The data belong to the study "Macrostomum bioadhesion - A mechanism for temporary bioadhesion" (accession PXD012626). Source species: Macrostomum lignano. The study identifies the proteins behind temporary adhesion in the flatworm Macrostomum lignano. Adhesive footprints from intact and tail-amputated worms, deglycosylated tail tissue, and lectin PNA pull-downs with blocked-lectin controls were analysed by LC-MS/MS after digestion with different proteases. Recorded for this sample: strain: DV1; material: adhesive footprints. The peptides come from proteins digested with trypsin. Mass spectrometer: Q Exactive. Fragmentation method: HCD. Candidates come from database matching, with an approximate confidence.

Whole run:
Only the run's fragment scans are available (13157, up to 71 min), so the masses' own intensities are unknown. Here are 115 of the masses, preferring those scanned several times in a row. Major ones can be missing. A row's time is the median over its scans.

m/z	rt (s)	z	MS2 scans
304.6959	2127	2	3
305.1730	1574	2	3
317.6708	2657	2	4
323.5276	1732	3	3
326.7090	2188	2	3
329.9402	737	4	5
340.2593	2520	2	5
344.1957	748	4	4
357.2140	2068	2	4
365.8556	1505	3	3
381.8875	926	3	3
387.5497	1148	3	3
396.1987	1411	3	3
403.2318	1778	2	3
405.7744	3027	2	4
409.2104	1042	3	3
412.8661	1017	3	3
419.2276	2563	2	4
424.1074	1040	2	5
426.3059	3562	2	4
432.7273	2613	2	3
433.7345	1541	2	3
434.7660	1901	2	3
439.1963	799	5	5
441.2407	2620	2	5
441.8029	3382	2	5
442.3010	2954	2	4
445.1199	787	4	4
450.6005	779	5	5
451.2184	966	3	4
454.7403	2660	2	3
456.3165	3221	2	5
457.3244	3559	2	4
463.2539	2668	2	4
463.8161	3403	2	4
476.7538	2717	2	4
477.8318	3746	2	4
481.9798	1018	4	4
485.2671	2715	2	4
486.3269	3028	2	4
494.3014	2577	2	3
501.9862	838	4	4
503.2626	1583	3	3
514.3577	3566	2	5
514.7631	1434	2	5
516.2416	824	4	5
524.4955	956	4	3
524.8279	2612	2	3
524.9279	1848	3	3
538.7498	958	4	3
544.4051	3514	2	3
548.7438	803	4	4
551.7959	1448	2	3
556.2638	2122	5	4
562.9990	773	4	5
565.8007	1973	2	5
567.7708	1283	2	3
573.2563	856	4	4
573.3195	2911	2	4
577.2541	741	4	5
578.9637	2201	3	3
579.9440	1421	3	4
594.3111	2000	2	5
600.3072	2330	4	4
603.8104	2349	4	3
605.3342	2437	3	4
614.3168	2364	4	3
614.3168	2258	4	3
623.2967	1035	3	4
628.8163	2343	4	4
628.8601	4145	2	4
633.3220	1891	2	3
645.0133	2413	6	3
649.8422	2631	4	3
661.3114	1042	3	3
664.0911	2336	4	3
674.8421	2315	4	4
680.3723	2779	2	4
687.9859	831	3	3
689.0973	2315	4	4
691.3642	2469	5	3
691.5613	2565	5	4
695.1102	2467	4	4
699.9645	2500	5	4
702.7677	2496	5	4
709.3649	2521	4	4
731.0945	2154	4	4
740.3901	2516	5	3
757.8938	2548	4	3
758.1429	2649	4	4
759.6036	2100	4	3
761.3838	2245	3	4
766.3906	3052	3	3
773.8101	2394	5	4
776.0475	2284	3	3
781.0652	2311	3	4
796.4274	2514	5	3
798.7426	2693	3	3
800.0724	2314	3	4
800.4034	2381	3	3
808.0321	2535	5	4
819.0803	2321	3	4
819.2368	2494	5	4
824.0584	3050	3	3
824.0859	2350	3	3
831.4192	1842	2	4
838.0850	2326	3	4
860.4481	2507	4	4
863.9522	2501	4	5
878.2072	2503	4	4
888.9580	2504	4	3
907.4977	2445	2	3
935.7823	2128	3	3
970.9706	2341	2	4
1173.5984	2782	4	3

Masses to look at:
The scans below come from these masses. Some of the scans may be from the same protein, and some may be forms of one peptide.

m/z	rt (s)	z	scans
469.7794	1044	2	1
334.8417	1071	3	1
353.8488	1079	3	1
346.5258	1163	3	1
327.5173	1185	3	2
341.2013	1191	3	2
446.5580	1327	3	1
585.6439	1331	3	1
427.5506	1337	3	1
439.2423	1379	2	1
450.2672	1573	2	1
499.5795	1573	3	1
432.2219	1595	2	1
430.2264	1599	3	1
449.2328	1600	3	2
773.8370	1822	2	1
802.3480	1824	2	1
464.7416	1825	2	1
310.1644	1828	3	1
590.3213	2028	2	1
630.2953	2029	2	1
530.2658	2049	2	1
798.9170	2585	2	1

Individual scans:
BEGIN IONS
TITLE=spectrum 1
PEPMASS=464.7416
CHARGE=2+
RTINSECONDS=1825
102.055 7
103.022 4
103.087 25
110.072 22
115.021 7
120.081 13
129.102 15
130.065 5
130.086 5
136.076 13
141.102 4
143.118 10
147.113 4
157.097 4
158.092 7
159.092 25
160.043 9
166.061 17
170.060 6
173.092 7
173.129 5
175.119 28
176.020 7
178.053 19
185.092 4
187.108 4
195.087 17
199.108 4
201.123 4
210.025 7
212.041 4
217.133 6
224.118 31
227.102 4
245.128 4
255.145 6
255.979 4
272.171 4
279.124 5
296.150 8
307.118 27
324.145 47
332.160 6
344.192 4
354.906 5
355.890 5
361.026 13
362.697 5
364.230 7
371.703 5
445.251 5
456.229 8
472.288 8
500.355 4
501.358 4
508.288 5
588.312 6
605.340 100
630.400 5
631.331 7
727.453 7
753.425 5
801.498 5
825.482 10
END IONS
What each peak is: 175.119 y1; 508.288 y4; 605.340 y5; 371.703 y6^2; 324.145 b2; 158.092 y1-NH3; 344.192 y3-NH3; 588.312 y5-NH3; 362.697 y6-H2O^2; 296.150 a2; 456.229 p-NH3^2; 187.108 int. SV; 217.133 int. PF-CO; 245.128 int. PF; 332.160 int. PFS; 110.072 imm(H); 120.081 imm(F); 159.092 imm(W)
Proposed peptide: WHPFSVR
Match confidence: almost certain
Runners-up: none

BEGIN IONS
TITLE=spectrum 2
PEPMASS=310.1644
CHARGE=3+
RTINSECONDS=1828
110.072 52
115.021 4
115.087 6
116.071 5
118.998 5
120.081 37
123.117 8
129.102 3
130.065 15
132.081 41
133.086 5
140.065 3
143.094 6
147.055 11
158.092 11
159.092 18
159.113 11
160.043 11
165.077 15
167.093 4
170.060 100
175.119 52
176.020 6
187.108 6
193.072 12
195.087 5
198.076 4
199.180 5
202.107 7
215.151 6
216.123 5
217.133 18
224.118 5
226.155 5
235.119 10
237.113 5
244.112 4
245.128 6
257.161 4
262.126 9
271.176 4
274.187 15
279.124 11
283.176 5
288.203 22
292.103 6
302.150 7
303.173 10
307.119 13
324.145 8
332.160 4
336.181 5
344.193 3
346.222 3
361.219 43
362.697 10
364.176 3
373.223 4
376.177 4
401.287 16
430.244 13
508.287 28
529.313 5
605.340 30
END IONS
The same neutral mass as scan 1, at another charge and at about the same time. Shared peaks include that scan's b2, y1, y4 and y5.
What each peak is: 175.119 y1; 274.187 y2; 361.219 y3; 508.287 y4; 605.340 y5; 303.173 y5^2; 324.145 b2; 158.092 y1-NH3; 257.161 y2-NH3; 344.193 y3-NH3; 362.697 y6-H2O^2; 332.160 int. PFS; 110.072 imm(H); 120.081 imm(F); 159.092 imm(W)
Proposed peptide: WHPFSVR
Match confidence: almost certain
Runners-up: none

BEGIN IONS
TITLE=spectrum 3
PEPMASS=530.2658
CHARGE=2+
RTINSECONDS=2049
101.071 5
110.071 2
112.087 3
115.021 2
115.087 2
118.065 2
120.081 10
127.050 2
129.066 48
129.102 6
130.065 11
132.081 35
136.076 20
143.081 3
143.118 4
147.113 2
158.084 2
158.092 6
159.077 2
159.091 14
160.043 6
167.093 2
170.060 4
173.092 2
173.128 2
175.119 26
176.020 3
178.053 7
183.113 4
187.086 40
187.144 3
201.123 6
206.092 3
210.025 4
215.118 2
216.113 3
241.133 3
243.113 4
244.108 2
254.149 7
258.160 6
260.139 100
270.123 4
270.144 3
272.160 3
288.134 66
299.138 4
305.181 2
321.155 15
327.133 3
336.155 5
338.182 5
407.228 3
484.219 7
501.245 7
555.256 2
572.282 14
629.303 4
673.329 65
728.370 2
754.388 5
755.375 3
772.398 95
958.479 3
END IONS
What each peak is: 175.119 y1; 338.182 y2; 501.245 y3; 572.282 y4; 673.329 y5; 772.398 y6; 958.479 y7; 288.134 b2; 158.092 y1-NH3; 321.155 y2-NH3; 484.219 y3-NH3; 555.256 y4-NH3; 754.388 y6-H2O; 755.375 y6-NH3; 270.123 b2-H2O; 260.139 a2; 173.092 int. TA; 173.128 int. VT-CO; 183.113 int. VT-H2O; 201.123 int. VT; 254.149 int. VTA-H2O; 272.160 int. VTA; 299.138 int. YY-CO; 327.133 int. YY; 336.155 int. TAY; 112.087 imm(R-NH3); 136.076 imm(Y); 159.091 imm(W)
Proposed peptide: TWVTAYYR
Match confidence: almost certain
Runners-up: none

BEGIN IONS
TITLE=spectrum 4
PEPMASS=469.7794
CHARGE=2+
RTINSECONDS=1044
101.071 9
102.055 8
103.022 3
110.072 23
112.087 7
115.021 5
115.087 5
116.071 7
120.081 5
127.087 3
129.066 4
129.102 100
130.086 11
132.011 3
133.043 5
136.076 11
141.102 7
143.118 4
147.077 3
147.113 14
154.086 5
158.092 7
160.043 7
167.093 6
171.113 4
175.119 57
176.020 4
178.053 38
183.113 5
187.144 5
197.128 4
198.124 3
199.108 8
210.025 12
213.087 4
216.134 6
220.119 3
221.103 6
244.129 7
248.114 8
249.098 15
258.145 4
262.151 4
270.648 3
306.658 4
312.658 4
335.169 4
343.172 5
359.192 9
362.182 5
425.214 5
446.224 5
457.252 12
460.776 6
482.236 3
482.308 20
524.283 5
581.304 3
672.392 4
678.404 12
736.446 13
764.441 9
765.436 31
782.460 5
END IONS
What each peak is: 175.119 y1; 482.308 y4; 782.460 y7; 244.129 b2; 457.252 b4; 764.441 b7; 158.092 y1-NH3; 678.404 y6-NH3; 765.436 y7-NH3; 129.102 a1; 216.134 a2; 736.446 a7; 460.776 p-H2O^2; 112.087 imm(R-NH3)
Proposed peptide: [Carbamidomethyl]-VSGRPPIR
Match confidence: more likely than not
Runners-up: none

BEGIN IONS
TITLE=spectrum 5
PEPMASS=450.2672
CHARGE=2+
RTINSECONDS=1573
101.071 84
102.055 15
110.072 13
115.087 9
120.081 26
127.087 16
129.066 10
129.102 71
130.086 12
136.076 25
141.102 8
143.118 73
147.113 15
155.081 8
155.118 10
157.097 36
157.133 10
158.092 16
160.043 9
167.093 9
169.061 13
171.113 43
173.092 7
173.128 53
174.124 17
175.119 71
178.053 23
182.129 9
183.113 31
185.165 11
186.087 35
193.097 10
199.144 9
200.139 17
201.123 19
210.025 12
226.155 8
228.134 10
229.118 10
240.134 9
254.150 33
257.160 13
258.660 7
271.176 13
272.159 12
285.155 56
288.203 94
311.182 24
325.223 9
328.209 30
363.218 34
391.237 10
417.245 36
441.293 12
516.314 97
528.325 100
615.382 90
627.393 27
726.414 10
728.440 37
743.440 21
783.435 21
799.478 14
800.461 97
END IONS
What each peak is: 175.119 y1; 288.203 y2; 417.245 y3; 516.314 y4; 258.660 y4^2; 615.382 y5; 743.440 y6; 800.461 y7; 157.097 b2; 285.155 b3; 158.092 y1-NH3; 271.176 y2-NH3; 726.414 y6-NH3; 363.218 y6-H2O^2; 783.435 y7-NH3; 129.102 a2; 257.160 a3; 186.087 int. GQ; 199.144 int. VV; 200.139 int. QV-CO; 201.123 int. VE-CO; 228.134 int. QV; 229.118 int. VE; 101.071 imm(Q); 102.055 imm(E)
Proposed peptide: VGQVVEIR
Match confidence: almost certain
Runners-up: none

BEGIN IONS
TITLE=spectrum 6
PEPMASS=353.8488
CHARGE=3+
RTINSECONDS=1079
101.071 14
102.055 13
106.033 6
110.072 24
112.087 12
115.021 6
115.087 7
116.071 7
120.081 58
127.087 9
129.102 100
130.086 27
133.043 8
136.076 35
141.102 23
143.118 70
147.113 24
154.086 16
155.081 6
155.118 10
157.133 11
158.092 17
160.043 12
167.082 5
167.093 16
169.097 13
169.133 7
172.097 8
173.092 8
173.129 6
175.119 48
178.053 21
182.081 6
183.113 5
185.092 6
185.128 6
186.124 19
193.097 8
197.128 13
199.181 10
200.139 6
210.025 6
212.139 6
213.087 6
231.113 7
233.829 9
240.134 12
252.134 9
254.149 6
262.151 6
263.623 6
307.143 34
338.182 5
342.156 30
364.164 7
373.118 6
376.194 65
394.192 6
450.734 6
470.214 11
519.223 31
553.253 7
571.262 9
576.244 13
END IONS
What each peak is: 175.119 y1; 262.151 y2; 376.194 y4; 240.134 y7^3; 342.156 b2; 470.214 b3; 571.262 b4; 158.092 y1-NH3; 553.253 b4-H2O; 101.071 imm(Q); 110.072 imm(H); 112.087 imm(R-NH3); 120.081 imm(F)
Proposed peptide: FH[Carbamidomethyl]QTIGGSR
Match confidence: less likely
Runners-up: [Carbamidomethyl]-FHQTIGGSR, less likely
The fragments leave the site open.

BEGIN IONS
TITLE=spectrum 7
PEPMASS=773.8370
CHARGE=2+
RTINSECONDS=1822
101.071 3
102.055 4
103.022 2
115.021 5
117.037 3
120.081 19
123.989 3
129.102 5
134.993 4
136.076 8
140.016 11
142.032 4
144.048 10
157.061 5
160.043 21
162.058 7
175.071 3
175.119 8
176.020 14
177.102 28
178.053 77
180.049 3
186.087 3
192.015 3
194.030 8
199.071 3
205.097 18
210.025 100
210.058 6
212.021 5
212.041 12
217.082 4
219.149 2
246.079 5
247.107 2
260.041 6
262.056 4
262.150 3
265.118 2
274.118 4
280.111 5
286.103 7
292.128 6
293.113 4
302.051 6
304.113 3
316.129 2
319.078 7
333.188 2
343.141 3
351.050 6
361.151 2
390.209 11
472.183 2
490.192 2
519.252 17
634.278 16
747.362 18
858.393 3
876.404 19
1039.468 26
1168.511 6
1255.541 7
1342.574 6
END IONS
What each peak is: 175.119 y1; 262.150 y2; 333.188 y3; 390.209 y4; 519.252 y5; 634.278 y6; 747.362 y7; 876.404 y8; 1039.468 y9; 1168.511 y10; 1255.541 y11; 1342.574 y12; 205.097 b2; 292.128 b3; 858.393 y8-H2O; 274.118 b3-H2O; 361.151 b4-H2O; 490.192 b5-H2O; 177.102 a2; 286.103 int. SSE-H2O; 304.113 int. SSE; 102.055 imm(E); 120.081 imm(F); 136.076 imm(Y)
Proposed peptide: GFSSEYEIDEGASR
Match confidence: almost certain
Runners-up: none

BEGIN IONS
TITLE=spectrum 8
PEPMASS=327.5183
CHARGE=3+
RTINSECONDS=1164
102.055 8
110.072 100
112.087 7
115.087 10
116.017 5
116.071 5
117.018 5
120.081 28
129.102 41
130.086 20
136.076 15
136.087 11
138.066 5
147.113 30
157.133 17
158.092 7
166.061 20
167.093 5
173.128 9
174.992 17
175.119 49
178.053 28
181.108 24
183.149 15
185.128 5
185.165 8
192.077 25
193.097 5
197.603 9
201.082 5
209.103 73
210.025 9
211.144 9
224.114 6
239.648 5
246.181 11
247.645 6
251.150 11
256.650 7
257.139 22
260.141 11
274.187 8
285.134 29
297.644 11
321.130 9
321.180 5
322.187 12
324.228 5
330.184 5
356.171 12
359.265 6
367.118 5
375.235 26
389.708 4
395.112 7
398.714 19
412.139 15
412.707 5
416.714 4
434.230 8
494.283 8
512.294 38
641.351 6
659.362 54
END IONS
What each peak is: 175.119 y1; 274.187 y2; 375.235 y3; 512.294 y4; 256.650 y4^2; 659.362 y5; 330.184 y5^2; 398.714 y6^2; 434.230 y7^2; 185.128 b2; 322.187 b3; 158.092 y1-NH3; 494.283 y4-H2O; 247.645 y4-H2O^2; 641.351 y5-H2O; 321.180 y5-H2O^2; 389.708 y6-H2O^2; 157.133 a2; 181.108 int. AH-CO; 209.103 int. AH; 257.139 int. HF-CO; 285.134 int. HF; 356.171 int. AHF; 110.072 imm(H); 112.087 imm(R-NH3); 120.081 imm(F)
Proposed peptide: LAHFHTVR
Match confidence: almost certain
Runners-up: none

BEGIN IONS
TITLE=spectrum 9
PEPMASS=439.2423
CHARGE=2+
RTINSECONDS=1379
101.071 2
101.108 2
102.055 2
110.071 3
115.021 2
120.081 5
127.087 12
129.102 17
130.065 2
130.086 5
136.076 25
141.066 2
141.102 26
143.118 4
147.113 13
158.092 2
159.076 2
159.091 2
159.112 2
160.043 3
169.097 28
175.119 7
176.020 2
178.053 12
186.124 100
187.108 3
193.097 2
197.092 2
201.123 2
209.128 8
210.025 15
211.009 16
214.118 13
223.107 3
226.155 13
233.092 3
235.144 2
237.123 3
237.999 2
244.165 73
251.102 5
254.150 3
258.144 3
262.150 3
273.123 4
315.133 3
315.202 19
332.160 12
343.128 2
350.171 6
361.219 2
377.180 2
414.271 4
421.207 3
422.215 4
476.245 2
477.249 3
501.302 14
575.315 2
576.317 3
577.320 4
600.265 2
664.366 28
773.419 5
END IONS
What each peak is: 147.113 y1; 244.165 y2; 315.202 y3; 414.271 y4; 501.302 y5; 664.366 y6; 214.118 b2; 377.180 b3; 129.102 y1-H2O; 130.086 y1-NH3; 226.155 y2-H2O; 197.092 b2-NH3; 186.124 a2; 141.102 int. AP-CO; 159.112 int. SV-CO; 169.097 int. AP; 187.108 int. SV; 223.107 int. YS-CO; 233.092 int. YS-H2O; 251.102 int. YS; 258.144 int. SVA; 332.160 int. VYS-H2O; 350.171 int. VYS; 421.207 int. YSVA; 101.108 imm(K); 136.076 imm(Y)
Proposed peptide: NVYSVAPK
Match confidence: almost certain
Runners-up: none

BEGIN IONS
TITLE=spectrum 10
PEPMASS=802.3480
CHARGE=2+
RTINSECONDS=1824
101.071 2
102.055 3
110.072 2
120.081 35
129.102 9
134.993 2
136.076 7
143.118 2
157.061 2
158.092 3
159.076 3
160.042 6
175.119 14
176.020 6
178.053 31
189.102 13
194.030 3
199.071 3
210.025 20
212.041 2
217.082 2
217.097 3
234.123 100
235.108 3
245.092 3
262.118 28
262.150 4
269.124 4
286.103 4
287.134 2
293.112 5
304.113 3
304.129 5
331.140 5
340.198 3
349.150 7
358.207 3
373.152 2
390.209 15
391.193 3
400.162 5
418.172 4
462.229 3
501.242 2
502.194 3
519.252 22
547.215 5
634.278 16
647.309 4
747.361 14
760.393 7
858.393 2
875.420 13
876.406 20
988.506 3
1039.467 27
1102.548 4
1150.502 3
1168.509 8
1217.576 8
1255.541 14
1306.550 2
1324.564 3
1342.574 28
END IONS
Compared with scan 7, the neutral mass is about 57.02 Da heavier. The peaks in common include that scan's y5, y6, y7, y8, y9, y10, y11 and y12. Moved by the same mass: scan 7's b2 to 262.118, b3 to 349.150.
What each peak is: 175.119 y1; 262.150 y2; 390.209 y4; 519.252 y5; 634.278 y6; 747.361 y7; 876.406 y8; 1039.467 y9; 1168.509 y10; 1255.541 y11; 1342.574 y12; 262.118 b2; 349.150 b3; 158.092 y1-NH3; 501.242 y5-H2O; 858.393 y8-H2O; 1150.502 y10-H2O; 1324.564 y12-H2O; 331.140 b3-H2O; 418.172 b4-H2O; 547.215 b5-H2O; 234.123 a2; 159.076 int. AS; 199.071 int. SE-H2O; 217.082 int. SE; 217.097 int. FS-H2O; 235.108 int. FS; 286.103 int. SSE-H2O; 293.112 int. EY; 304.113 int. SSE; 102.055 imm(E); 120.081 imm(F); 136.076 imm(Y)
Proposed peptide: [Carbamidomethyl]-GFSSEYEIDEGASR
Match confidence: more likely than not
Runners-up: none

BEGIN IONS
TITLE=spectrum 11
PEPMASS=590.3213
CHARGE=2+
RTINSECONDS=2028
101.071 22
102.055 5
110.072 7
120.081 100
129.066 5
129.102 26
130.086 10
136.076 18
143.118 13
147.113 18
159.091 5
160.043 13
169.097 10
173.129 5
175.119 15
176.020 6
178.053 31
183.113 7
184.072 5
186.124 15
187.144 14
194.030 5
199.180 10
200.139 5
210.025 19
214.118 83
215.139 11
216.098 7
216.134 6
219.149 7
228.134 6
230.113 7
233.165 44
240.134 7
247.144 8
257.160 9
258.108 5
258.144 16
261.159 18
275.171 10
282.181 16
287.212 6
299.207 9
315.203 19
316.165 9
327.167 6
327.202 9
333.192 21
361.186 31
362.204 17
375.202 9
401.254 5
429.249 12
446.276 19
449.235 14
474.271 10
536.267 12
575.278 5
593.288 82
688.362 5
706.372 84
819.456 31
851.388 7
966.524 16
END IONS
What each peak is: 147.113 y1; 275.171 y2; 362.204 y3; 449.235 y4; 536.267 y5; 593.288 y6; 706.372 y7; 819.456 y8; 966.524 y9; 214.118 b3; 361.186 b4; 474.271 b5; 129.102 y1-H2O; 130.086 y1-NH3; 257.160 y2-H2O; 258.144 y2-NH3; 575.278 y6-H2O; 688.362 y7-H2O; 186.124 a3; 333.192 a4; 446.276 a5; 216.098 int. SQ; 219.149 int. VF-CO; 233.165 int. FI-CO; 247.144 int. VF; 261.159 int. FI; 101.071 imm(Q); 120.081 imm(F)
Proposed peptide: GGVFILGSSSQK
Match confidence: almost certain
Runners-up: none

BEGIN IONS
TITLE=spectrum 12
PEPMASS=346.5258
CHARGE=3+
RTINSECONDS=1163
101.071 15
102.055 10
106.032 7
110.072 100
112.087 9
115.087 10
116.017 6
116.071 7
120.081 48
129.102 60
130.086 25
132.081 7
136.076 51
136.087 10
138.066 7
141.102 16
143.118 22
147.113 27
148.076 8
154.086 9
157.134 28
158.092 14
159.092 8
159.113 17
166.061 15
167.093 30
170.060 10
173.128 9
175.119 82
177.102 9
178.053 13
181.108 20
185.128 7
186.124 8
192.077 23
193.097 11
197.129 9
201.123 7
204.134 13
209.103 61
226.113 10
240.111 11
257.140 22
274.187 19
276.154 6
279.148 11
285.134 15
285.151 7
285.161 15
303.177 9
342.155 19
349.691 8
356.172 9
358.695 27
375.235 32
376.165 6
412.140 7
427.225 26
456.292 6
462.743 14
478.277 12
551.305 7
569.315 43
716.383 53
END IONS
Compared with scan 8, this peptide measures about 57.02 Da heavier. Recurring here: that scan's b2, y1, y2 and y3. Shifted by that mass, divided by the ion's charge: that scan's y4 to 569.315, y4^2 to 285.161, y5 to 716.383, y5^2 to 358.695, y6^2 to 427.225.
What each peak is: 175.119 y1; 274.187 y2; 375.235 y3; 569.315 y4; 285.161 y4^2; 716.383 y5; 358.695 y5^2; 427.225 y6^2; 285.151 y6^3; 462.743 y7^2; 185.128 b2; 158.092 y1-NH3; 551.305 y4-H2O; 276.154 y4-H2O^2; 349.691 y5-H2O^2; 157.134 a2; 173.128 int. TV-CO; 181.108 int. AH-CO; 201.123 int. TV; 209.103 int. AH; 257.140 int. HF-CO; 285.134 int. HF; 342.155 int. FH[Carbamidomethyl]; 356.172 int. AHF; 110.072 imm(H); 112.087 imm(R-NH3); 120.081 imm(F)
Proposed peptide: LAHFH[Carbamidomethyl]TVR
Match confidence: highly likely
Runners-up: none

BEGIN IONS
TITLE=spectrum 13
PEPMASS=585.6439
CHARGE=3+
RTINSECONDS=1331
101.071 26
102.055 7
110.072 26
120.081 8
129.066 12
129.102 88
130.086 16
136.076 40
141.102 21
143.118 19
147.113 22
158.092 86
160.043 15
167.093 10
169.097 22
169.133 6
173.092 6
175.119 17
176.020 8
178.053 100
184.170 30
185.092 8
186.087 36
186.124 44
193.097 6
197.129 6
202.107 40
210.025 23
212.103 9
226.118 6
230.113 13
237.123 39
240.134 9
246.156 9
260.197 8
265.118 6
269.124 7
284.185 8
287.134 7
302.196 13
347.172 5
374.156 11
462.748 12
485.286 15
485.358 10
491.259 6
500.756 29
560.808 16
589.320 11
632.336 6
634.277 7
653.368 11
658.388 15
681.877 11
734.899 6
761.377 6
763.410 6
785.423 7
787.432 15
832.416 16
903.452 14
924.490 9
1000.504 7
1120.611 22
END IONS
What each peak is: 147.113 y1; 260.197 y2; 658.388 y6; 787.432 y7; 924.490 y8; 462.748 y8^2; 1120.611 y10; 560.808 y10^2; 653.368 y12^2; 734.899 y13^2; 785.423 y14^2; 186.087 b2; 287.134 b3; 129.102 y1-H2O; 130.086 y1-NH3; 269.124 b3-H2O; 158.092 a2; 101.071 imm(Q); 102.055 imm(E); 110.072 imm(H); 136.076 imm(Y)
Proposed peptide: [Carbamidomethyl]-GATYGKPVHEGVNQLK
Match confidence: more likely than not
Runners-up: none

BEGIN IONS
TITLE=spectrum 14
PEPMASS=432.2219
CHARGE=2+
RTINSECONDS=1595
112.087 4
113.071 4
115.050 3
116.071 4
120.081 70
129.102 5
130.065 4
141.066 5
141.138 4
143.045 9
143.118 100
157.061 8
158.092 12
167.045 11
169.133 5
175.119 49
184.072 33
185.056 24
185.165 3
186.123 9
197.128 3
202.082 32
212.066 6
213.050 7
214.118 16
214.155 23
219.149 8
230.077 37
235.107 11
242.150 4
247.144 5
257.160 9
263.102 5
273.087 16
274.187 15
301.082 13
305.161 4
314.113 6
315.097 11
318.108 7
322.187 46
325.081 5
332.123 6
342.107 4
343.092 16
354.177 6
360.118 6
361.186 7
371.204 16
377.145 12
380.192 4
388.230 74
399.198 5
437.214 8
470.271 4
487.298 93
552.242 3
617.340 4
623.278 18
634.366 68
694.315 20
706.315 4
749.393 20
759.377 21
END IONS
What each peak is: 175.119 y1; 274.187 y2; 388.230 y3; 487.298 y4; 634.366 y5; 749.393 y6; 230.077 b2; 377.145 b3; 158.092 y1-NH3; 257.160 y2-NH3; 371.204 y3-NH3; 470.271 y4-NH3; 617.340 y5-NH3; 212.066 b2-H2O; 213.050 b2-NH3; 360.118 b3-NH3; 202.082 a2; 186.123 int. VN-CO; 214.118 int. VN; 219.149 int. FV-CO; 235.107 int. DF-CO; 247.144 int. FV; 263.102 int. DF; 361.186 int. FVN; 112.087 imm(R-NH3); 120.081 imm(F)
Proposed peptide: NDFVNVR
Match confidence: almost certain
Runners-up: none

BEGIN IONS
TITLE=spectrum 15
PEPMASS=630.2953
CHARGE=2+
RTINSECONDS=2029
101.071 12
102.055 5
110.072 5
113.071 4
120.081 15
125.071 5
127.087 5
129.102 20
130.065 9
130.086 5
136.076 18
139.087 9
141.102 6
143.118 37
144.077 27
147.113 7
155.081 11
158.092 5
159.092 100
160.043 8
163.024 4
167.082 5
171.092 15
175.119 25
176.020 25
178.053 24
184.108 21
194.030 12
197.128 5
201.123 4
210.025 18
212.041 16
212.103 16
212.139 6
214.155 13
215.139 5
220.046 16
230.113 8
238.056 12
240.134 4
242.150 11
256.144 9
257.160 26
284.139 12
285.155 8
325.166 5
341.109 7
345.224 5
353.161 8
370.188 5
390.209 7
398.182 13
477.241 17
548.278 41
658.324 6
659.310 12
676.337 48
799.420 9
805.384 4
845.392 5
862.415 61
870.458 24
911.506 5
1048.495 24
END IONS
What each peak is: 175.119 y1; 390.209 y3; 477.241 y4; 548.278 y5; 676.337 y6; 862.415 y7; 1048.495 y8; 212.103 b2; 398.182 b3; 158.092 y1-NH3; 658.324 y6-H2O; 659.310 y6-NH3; 845.392 y7-NH3; 184.108 a2; 370.188 a3; 256.144 int. PW-CO; 284.139 int. PW; 101.071 imm(Q); 159.092 imm(W)
Proposed peptide: [Carbamidomethyl]-GPWWQASTNR
Match confidence: about even
Runners-up: none

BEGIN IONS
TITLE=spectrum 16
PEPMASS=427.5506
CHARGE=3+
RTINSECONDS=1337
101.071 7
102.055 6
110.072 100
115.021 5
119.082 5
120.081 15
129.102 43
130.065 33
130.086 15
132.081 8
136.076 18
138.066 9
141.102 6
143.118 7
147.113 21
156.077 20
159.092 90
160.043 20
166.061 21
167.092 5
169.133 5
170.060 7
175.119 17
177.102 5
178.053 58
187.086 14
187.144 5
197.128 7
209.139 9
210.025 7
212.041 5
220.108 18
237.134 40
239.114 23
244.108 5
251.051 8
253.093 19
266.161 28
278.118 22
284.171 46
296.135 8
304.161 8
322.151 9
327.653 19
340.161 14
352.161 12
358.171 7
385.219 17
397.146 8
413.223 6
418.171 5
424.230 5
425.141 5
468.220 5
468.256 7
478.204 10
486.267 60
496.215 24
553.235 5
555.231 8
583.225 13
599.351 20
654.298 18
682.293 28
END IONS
What each peak is: 147.113 y1; 284.171 y2; 385.219 y3; 486.267 y4; 599.351 y5; 237.134 b2; 352.161 b3; 496.215 b5; 682.293 b6; 129.102 y1-H2O; 130.086 y1-NH3; 266.161 y2-H2O; 468.256 y4-H2O; 478.204 b5-H2O; 209.139 a2; 468.220 a5; 654.298 a6; 239.114 int. TH; 244.108 int. GW; 253.093 int. HD; 322.151 int. TTH-H2O; 340.161 int. TTH; 397.146 int. HDSG; 110.072 imm(H); 159.092 imm(W)
Proposed peptide: VHDSGWITTHK
Match confidence: almost certain
Runners-up: none

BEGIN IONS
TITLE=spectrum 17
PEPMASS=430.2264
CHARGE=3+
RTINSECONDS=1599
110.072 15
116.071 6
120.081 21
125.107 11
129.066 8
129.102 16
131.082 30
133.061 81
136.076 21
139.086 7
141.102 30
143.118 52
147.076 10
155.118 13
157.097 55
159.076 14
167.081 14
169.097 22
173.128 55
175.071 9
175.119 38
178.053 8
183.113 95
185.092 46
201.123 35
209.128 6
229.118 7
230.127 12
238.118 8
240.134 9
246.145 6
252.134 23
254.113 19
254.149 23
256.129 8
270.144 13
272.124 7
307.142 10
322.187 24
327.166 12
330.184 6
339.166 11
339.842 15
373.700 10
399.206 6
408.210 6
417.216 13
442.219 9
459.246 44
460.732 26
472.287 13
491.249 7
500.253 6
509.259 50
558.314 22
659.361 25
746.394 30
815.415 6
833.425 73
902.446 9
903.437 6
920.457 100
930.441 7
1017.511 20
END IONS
What each peak is: 175.119 y1; 322.187 y2; 459.246 y3; 230.127 y3^2; 558.314 y4; 659.361 y5; 330.184 y5^2; 746.394 y6; 373.700 y6^2; 833.425 y7; 417.216 y7^2; 920.457 y8; 460.732 y8^2; 1017.511 y9; 509.259 y9^2; 339.842 y9^3; 201.123 b2; 442.219 y3-NH3; 815.415 y7-H2O; 408.210 y7-H2O^2; 902.446 y8-H2O; 903.437 y8-NH3; 500.253 y9-H2O^2; 183.113 b2-H2O; 254.149 b3-H2O; 173.128 a2; 131.082 int. SA-CO; 141.102 int. AP-CO; 147.076 int. SS-CO; 157.097 int. PS-CO; 159.076 int. SA; 167.081 int. PS-H2O; 169.097 int. AP; 175.071 int. SS; 185.092 int. PS; 238.118 int. SAP-H2O; 254.113 int. PSS-H2O; 256.129 int. SAP; 272.124 int. PSS; 110.072 imm(H); 120.081 imm(F)
Proposed peptide: LSAPSSSTVHFR
Match confidence: almost certain
Runners-up: none

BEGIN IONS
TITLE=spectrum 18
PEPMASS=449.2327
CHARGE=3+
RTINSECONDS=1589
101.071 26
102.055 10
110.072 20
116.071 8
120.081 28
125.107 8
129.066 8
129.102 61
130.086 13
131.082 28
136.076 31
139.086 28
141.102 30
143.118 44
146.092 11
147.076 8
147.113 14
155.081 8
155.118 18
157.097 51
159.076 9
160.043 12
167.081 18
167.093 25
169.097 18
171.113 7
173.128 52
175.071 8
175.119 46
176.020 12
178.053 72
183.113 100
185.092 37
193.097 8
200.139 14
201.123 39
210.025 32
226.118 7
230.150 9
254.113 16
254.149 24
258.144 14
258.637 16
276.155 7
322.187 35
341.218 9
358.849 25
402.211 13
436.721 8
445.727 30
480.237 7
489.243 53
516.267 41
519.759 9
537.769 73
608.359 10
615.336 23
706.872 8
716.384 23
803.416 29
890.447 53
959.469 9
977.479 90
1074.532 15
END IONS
Against scan 17, this peptide measures about 57.02 Da heavier. Recurring here: that scan's b2, y1 and y2. Moved by the same mass, divided by the ion's charge: scan 17's y3 to 516.267, y3^2 to 258.637, y4 to 615.336, y5 to 716.384, y6 to 803.416.
What each peak is: 175.119 y1; 322.187 y2; 516.267 y3; 258.637 y3^2; 615.336 y4; 716.384 y5; 803.416 y6; 402.211 y6^2; 890.447 y7; 445.727 y7^2; 977.479 y8; 489.243 y8^2; 1074.532 y9; 537.769 y9^2; 358.849 y9^3; 201.123 b2; 436.721 y7-H2O^2; 959.469 y8-H2O; 480.237 y8-H2O^2; 183.113 b2-H2O; 254.149 b3-H2O; 173.128 a2; 131.082 int. SA-CO; 141.102 int. AP-CO; 147.076 int. SS-CO; 157.097 int. PS-CO; 159.076 int. SA; 167.081 int. PS-H2O; 169.097 int. AP; 175.071 int. SS; 185.092 int. PS; 110.072 imm(H); 120.081 imm(F)
Proposed peptide: LSAPSSSTVH[Carbamidomethyl]FR
Match confidence: highly likely
Runners-up: none

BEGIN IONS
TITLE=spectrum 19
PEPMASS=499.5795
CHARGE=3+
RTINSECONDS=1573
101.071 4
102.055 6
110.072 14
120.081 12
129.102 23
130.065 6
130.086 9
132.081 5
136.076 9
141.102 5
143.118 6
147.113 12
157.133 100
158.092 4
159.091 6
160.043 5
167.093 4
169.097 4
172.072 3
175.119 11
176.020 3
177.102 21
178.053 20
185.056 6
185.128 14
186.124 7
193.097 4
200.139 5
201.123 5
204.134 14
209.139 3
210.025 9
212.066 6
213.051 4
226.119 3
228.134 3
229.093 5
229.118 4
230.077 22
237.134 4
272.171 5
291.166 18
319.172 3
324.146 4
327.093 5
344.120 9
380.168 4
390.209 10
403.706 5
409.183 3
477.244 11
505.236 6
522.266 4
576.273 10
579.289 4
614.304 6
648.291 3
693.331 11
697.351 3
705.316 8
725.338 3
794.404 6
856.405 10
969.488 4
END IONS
What each peak is: 147.113 y1; 204.134 y2; 291.166 y3; 477.244 y4; 614.304 y5; 856.405 y7; 969.488 y8; 185.128 b2; 129.102 y1-H2O; 130.086 y1-NH3; 186.124 y2-H2O; 725.338 y6-NH3; 648.291 y11-NH3^2; 157.133 a2; 344.120 int. DNN; 380.168 int. NQH; 101.071 imm(Q); 110.072 imm(H); 159.091 imm(W)
Proposed peptide: AIDNNLNQHWSGK
Match confidence: almost certain
Runners-up: none

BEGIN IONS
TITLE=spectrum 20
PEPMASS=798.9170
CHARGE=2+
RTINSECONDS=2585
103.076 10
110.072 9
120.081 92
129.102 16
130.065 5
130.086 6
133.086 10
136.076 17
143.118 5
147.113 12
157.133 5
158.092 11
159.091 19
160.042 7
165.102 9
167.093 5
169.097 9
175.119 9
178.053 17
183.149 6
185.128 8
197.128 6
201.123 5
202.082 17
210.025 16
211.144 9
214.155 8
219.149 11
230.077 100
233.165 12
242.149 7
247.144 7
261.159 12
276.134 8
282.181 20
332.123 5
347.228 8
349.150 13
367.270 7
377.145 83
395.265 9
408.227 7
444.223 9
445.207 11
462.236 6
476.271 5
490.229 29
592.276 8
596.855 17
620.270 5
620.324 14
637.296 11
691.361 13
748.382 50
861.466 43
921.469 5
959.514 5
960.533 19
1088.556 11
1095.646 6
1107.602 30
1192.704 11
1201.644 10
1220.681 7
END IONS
What each peak is: 147.113 y1; 347.228 y3; 476.271 y4; 620.324 y6; 691.361 y7; 748.382 y8; 861.466 y9; 960.533 y10; 1107.602 y11; 1220.681 y12; 230.077 b2; 377.145 b3; 490.229 b4; 637.296 b5; 129.102 y1-H2O; 130.086 y1-NH3; 202.082 a2; 349.150 a3; 462.236 a4; 201.123 int. TV; 219.149 int. FV-CO; 233.165 int. FI-CO; 242.149 int. IGA; 247.144 int. FV; 261.159 int. FI; 408.227 int. FIF; 120.081 imm(F)
Proposed peptide: [Carbamidomethyl]-GDFIFVIGAGSETVK
Match confidence: more likely than not
Runners-up: none

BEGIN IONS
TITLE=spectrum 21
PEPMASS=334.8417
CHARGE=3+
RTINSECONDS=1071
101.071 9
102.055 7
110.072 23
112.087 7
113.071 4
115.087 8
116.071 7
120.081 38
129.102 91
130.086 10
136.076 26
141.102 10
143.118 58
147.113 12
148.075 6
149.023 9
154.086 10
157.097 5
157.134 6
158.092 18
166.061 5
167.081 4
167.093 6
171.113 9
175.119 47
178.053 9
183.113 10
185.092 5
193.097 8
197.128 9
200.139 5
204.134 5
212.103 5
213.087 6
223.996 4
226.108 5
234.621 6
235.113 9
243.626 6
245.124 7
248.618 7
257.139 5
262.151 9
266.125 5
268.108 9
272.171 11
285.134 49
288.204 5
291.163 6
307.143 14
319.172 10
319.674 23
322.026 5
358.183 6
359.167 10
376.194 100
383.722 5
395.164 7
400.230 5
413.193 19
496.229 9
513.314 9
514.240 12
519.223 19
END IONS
What each peak is: 175.119 y1; 262.151 y2; 319.172 y3; 376.194 y4; 285.134 b2; 413.193 b3; 514.240 b4; 158.092 y1-NH3; 245.124 y2-NH3; 358.183 y4-H2O; 359.167 y4-NH3; 496.229 b4-H2O; 248.618 b4-H2O^2; 257.139 a2; 143.118 int. IG-CO; 171.113 int. IG; 266.125 int. HQ; 101.071 imm(Q); 110.072 imm(H); 112.087 imm(R-NH3); 120.081 imm(F)
Proposed peptide: FHQTIGGSR
Match confidence: almost certain
Runners-up: none

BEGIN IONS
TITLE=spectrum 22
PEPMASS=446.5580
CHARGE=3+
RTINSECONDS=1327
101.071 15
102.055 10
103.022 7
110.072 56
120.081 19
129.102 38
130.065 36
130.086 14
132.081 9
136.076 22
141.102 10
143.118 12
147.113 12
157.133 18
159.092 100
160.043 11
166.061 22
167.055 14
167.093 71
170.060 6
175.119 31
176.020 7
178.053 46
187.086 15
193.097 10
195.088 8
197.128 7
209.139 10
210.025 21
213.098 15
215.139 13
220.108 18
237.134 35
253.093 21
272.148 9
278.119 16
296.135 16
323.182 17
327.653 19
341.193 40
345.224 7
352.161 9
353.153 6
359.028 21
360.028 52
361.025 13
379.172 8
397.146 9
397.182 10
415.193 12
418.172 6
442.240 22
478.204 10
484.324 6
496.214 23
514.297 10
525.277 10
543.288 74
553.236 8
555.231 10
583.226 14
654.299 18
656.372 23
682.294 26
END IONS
Against scan 16, the neutral mass is about 57.02 Da heavier. The peaks in common include scan 16's b2, b3, b5, b6 and y1. Moved by the same mass: that scan's y2 to 341.193, y3 to 442.240, y4 to 543.288, y5 to 656.372.
What each peak is: 147.113 y1; 341.193 y2; 442.240 y3; 543.288 y4; 272.148 y4^2; 656.372 y5; 237.134 b2; 352.161 b3; 496.214 b5; 682.294 b6; 129.102 y1-H2O; 130.086 y1-NH3; 323.182 y2-H2O; 525.277 y4-H2O; 478.204 b5-H2O; 209.139 a2; 654.299 a6; 379.172 int. TTH[Carbamidomethyl]-H2O; 397.146 int. HDSG; 397.182 int. TTH[Carbamidomethyl]; 110.072 imm(H); 159.092 imm(W)
Proposed peptide: VHDSGWITTH[Carbamidomethyl]K
Match confidence: highly likely
Runners-up: none

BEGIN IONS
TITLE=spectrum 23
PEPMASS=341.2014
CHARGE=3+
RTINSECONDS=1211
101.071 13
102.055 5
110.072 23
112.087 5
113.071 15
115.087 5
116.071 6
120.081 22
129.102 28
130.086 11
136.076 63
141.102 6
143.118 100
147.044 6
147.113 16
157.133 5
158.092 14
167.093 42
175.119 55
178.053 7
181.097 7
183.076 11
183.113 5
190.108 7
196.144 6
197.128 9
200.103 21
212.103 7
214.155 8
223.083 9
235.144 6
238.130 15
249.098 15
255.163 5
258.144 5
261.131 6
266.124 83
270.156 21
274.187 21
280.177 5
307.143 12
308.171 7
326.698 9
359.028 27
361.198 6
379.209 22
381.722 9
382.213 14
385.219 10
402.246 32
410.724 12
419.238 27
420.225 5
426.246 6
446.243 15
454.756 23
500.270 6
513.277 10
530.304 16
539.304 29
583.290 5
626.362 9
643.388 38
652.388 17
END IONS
What each peak is: 175.119 y1; 274.187 y2; 402.246 y3; 530.304 y4; 643.388 y5; 419.238 y6^2; 454.756 y7^2; 379.209 b3; 190.108 b3^2; 158.092 y1-NH3; 385.219 y3-NH3; 513.277 y4-NH3; 626.362 y5-NH3; 410.724 y6-NH3^2; 446.243 y7-NH3^2; 361.198 b3-H2O; 157.133 a2; 101.071 imm(Q); 110.072 imm(H); 112.087 imm(R-NH3)
Proposed peptide: LAH[Carbamidomethyl]IQQVR
Match confidence: highly likely
Runners-up: none

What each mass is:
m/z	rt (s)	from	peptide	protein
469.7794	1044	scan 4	[Carbamidomethyl]-VSGRPPIR (uncertain)	VWFA domain-containing protein (A0A1I8G8D6), if the peptide is right
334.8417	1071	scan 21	FHQTIGGSR	Ribosomal protein L15 (A0A267ELK9)
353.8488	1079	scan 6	FH[Carbamidomethyl]QTIGGSR (only a guess)	Ribosomal protein L15 (A0A267ELK9), if the peptide is right
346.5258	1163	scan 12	LAHFH[Carbamidomethyl]TVR	Fucolectin tachylectin-4 pentraxin-1 domain-containing protein (A0A267FPF7)
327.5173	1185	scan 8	LAHFHTVR	Fucolectin tachylectin-4 pentraxin-1 domain-containing protein (A0A267FPF7)
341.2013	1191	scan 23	LAH[Carbamidomethyl]IQQVR	Fucolectin tachylectin-4 pentraxin-1 domain-containing protein (A0A267FPF7)
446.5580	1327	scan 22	VHDSGWITTH[Carbamidomethyl]K	VWFA domain-containing protein (A0A1I8G8D6)
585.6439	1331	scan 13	[Carbamidomethyl]-GATYGKPVHEGVNQLK (uncertain)	Ribosomal protein L15 (A0A267ELK9), if the peptide is right
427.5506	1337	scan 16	VHDSGWITTHK	VWFA domain-containing protein (A0A1I8G8D6)
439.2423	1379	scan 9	NVYSVAPK	VWFA domain-containing protein (A0A1I8G8D6)
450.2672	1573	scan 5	VGQVVEIR	Fucolectin tachylectin-4 pentraxin-1 domain-containing protein (A0A267FPF7)
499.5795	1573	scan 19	AIDNNLNQHWSGK	Fucolectin tachylectin-4 pentraxin-1 domain-containing protein (A0A267FPF7)
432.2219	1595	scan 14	NDFVNVR	VWFA domain-containing protein (A0A1I8G8D6)
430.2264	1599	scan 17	LSAPSSSTVHFR	VWFA domain-containing protein (A0A1I8G8D6)
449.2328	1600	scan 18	LSAPSSSTVH[Carbamidomethyl]FR	VWFA domain-containing protein (A0A1I8G8D6)
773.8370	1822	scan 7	GFSSEYEIDEGASR	VWFA domain-containing protein (A0A1I8G8D6)
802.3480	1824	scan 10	[Carbamidomethyl]-GFSSEYEIDEGASR (uncertain)	VWFA domain-containing protein (A0A1I8G8D6), if the peptide is right
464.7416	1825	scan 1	WHPFSVR	VWFA domain-containing protein (A0A1I8G8D6)
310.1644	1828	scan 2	WHPFSVR	VWFA domain-containing protein (A0A1I8G8D6)
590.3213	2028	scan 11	GGVFILGSSSQK	VWFA domain-containing protein (A0A1I8G8D6)
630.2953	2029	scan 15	[Carbamidomethyl]-GPWWQASTNR (only a guess)	Fucolectin tachylectin-4 pentraxin-1 domain-containing protein (A0A267FPF7), if the peptide is right
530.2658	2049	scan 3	TWVTAYYR	VWFA domain-containing protein (A0A1I8G8D6)
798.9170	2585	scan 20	[Carbamidomethyl]-GDFIFVIGAGSETVK (uncertain)	VWFA domain-containing protein (A0A1I8G8D6), if the peptide is right

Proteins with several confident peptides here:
- Scans 1, 2, 3, 7, 9, 11, 14, 16, 17, 18 and 22: 8 peptides of VWFA domain-containing protein (A0A1I8G8D6). These scans cover residues 4036-4061, 4081-4092, 4126-4133, 4165-4171, 4428-4434, 4443-4450 and 4728-4738 of its 6131 residues. Scans 4, 10 and 20 may belong here too.
- Scans 5, 8, 12, 19 and 23: 4 peptides of Fucolectin tachylectin-4 pentraxin-1 domain-containing protein (BOX15_Mlig000828g6, A0A267FPF7). These scans cover residues 72-79, 176-188, 208-215 and 398-405 of its 826 residues. Scan 15 may belong here too.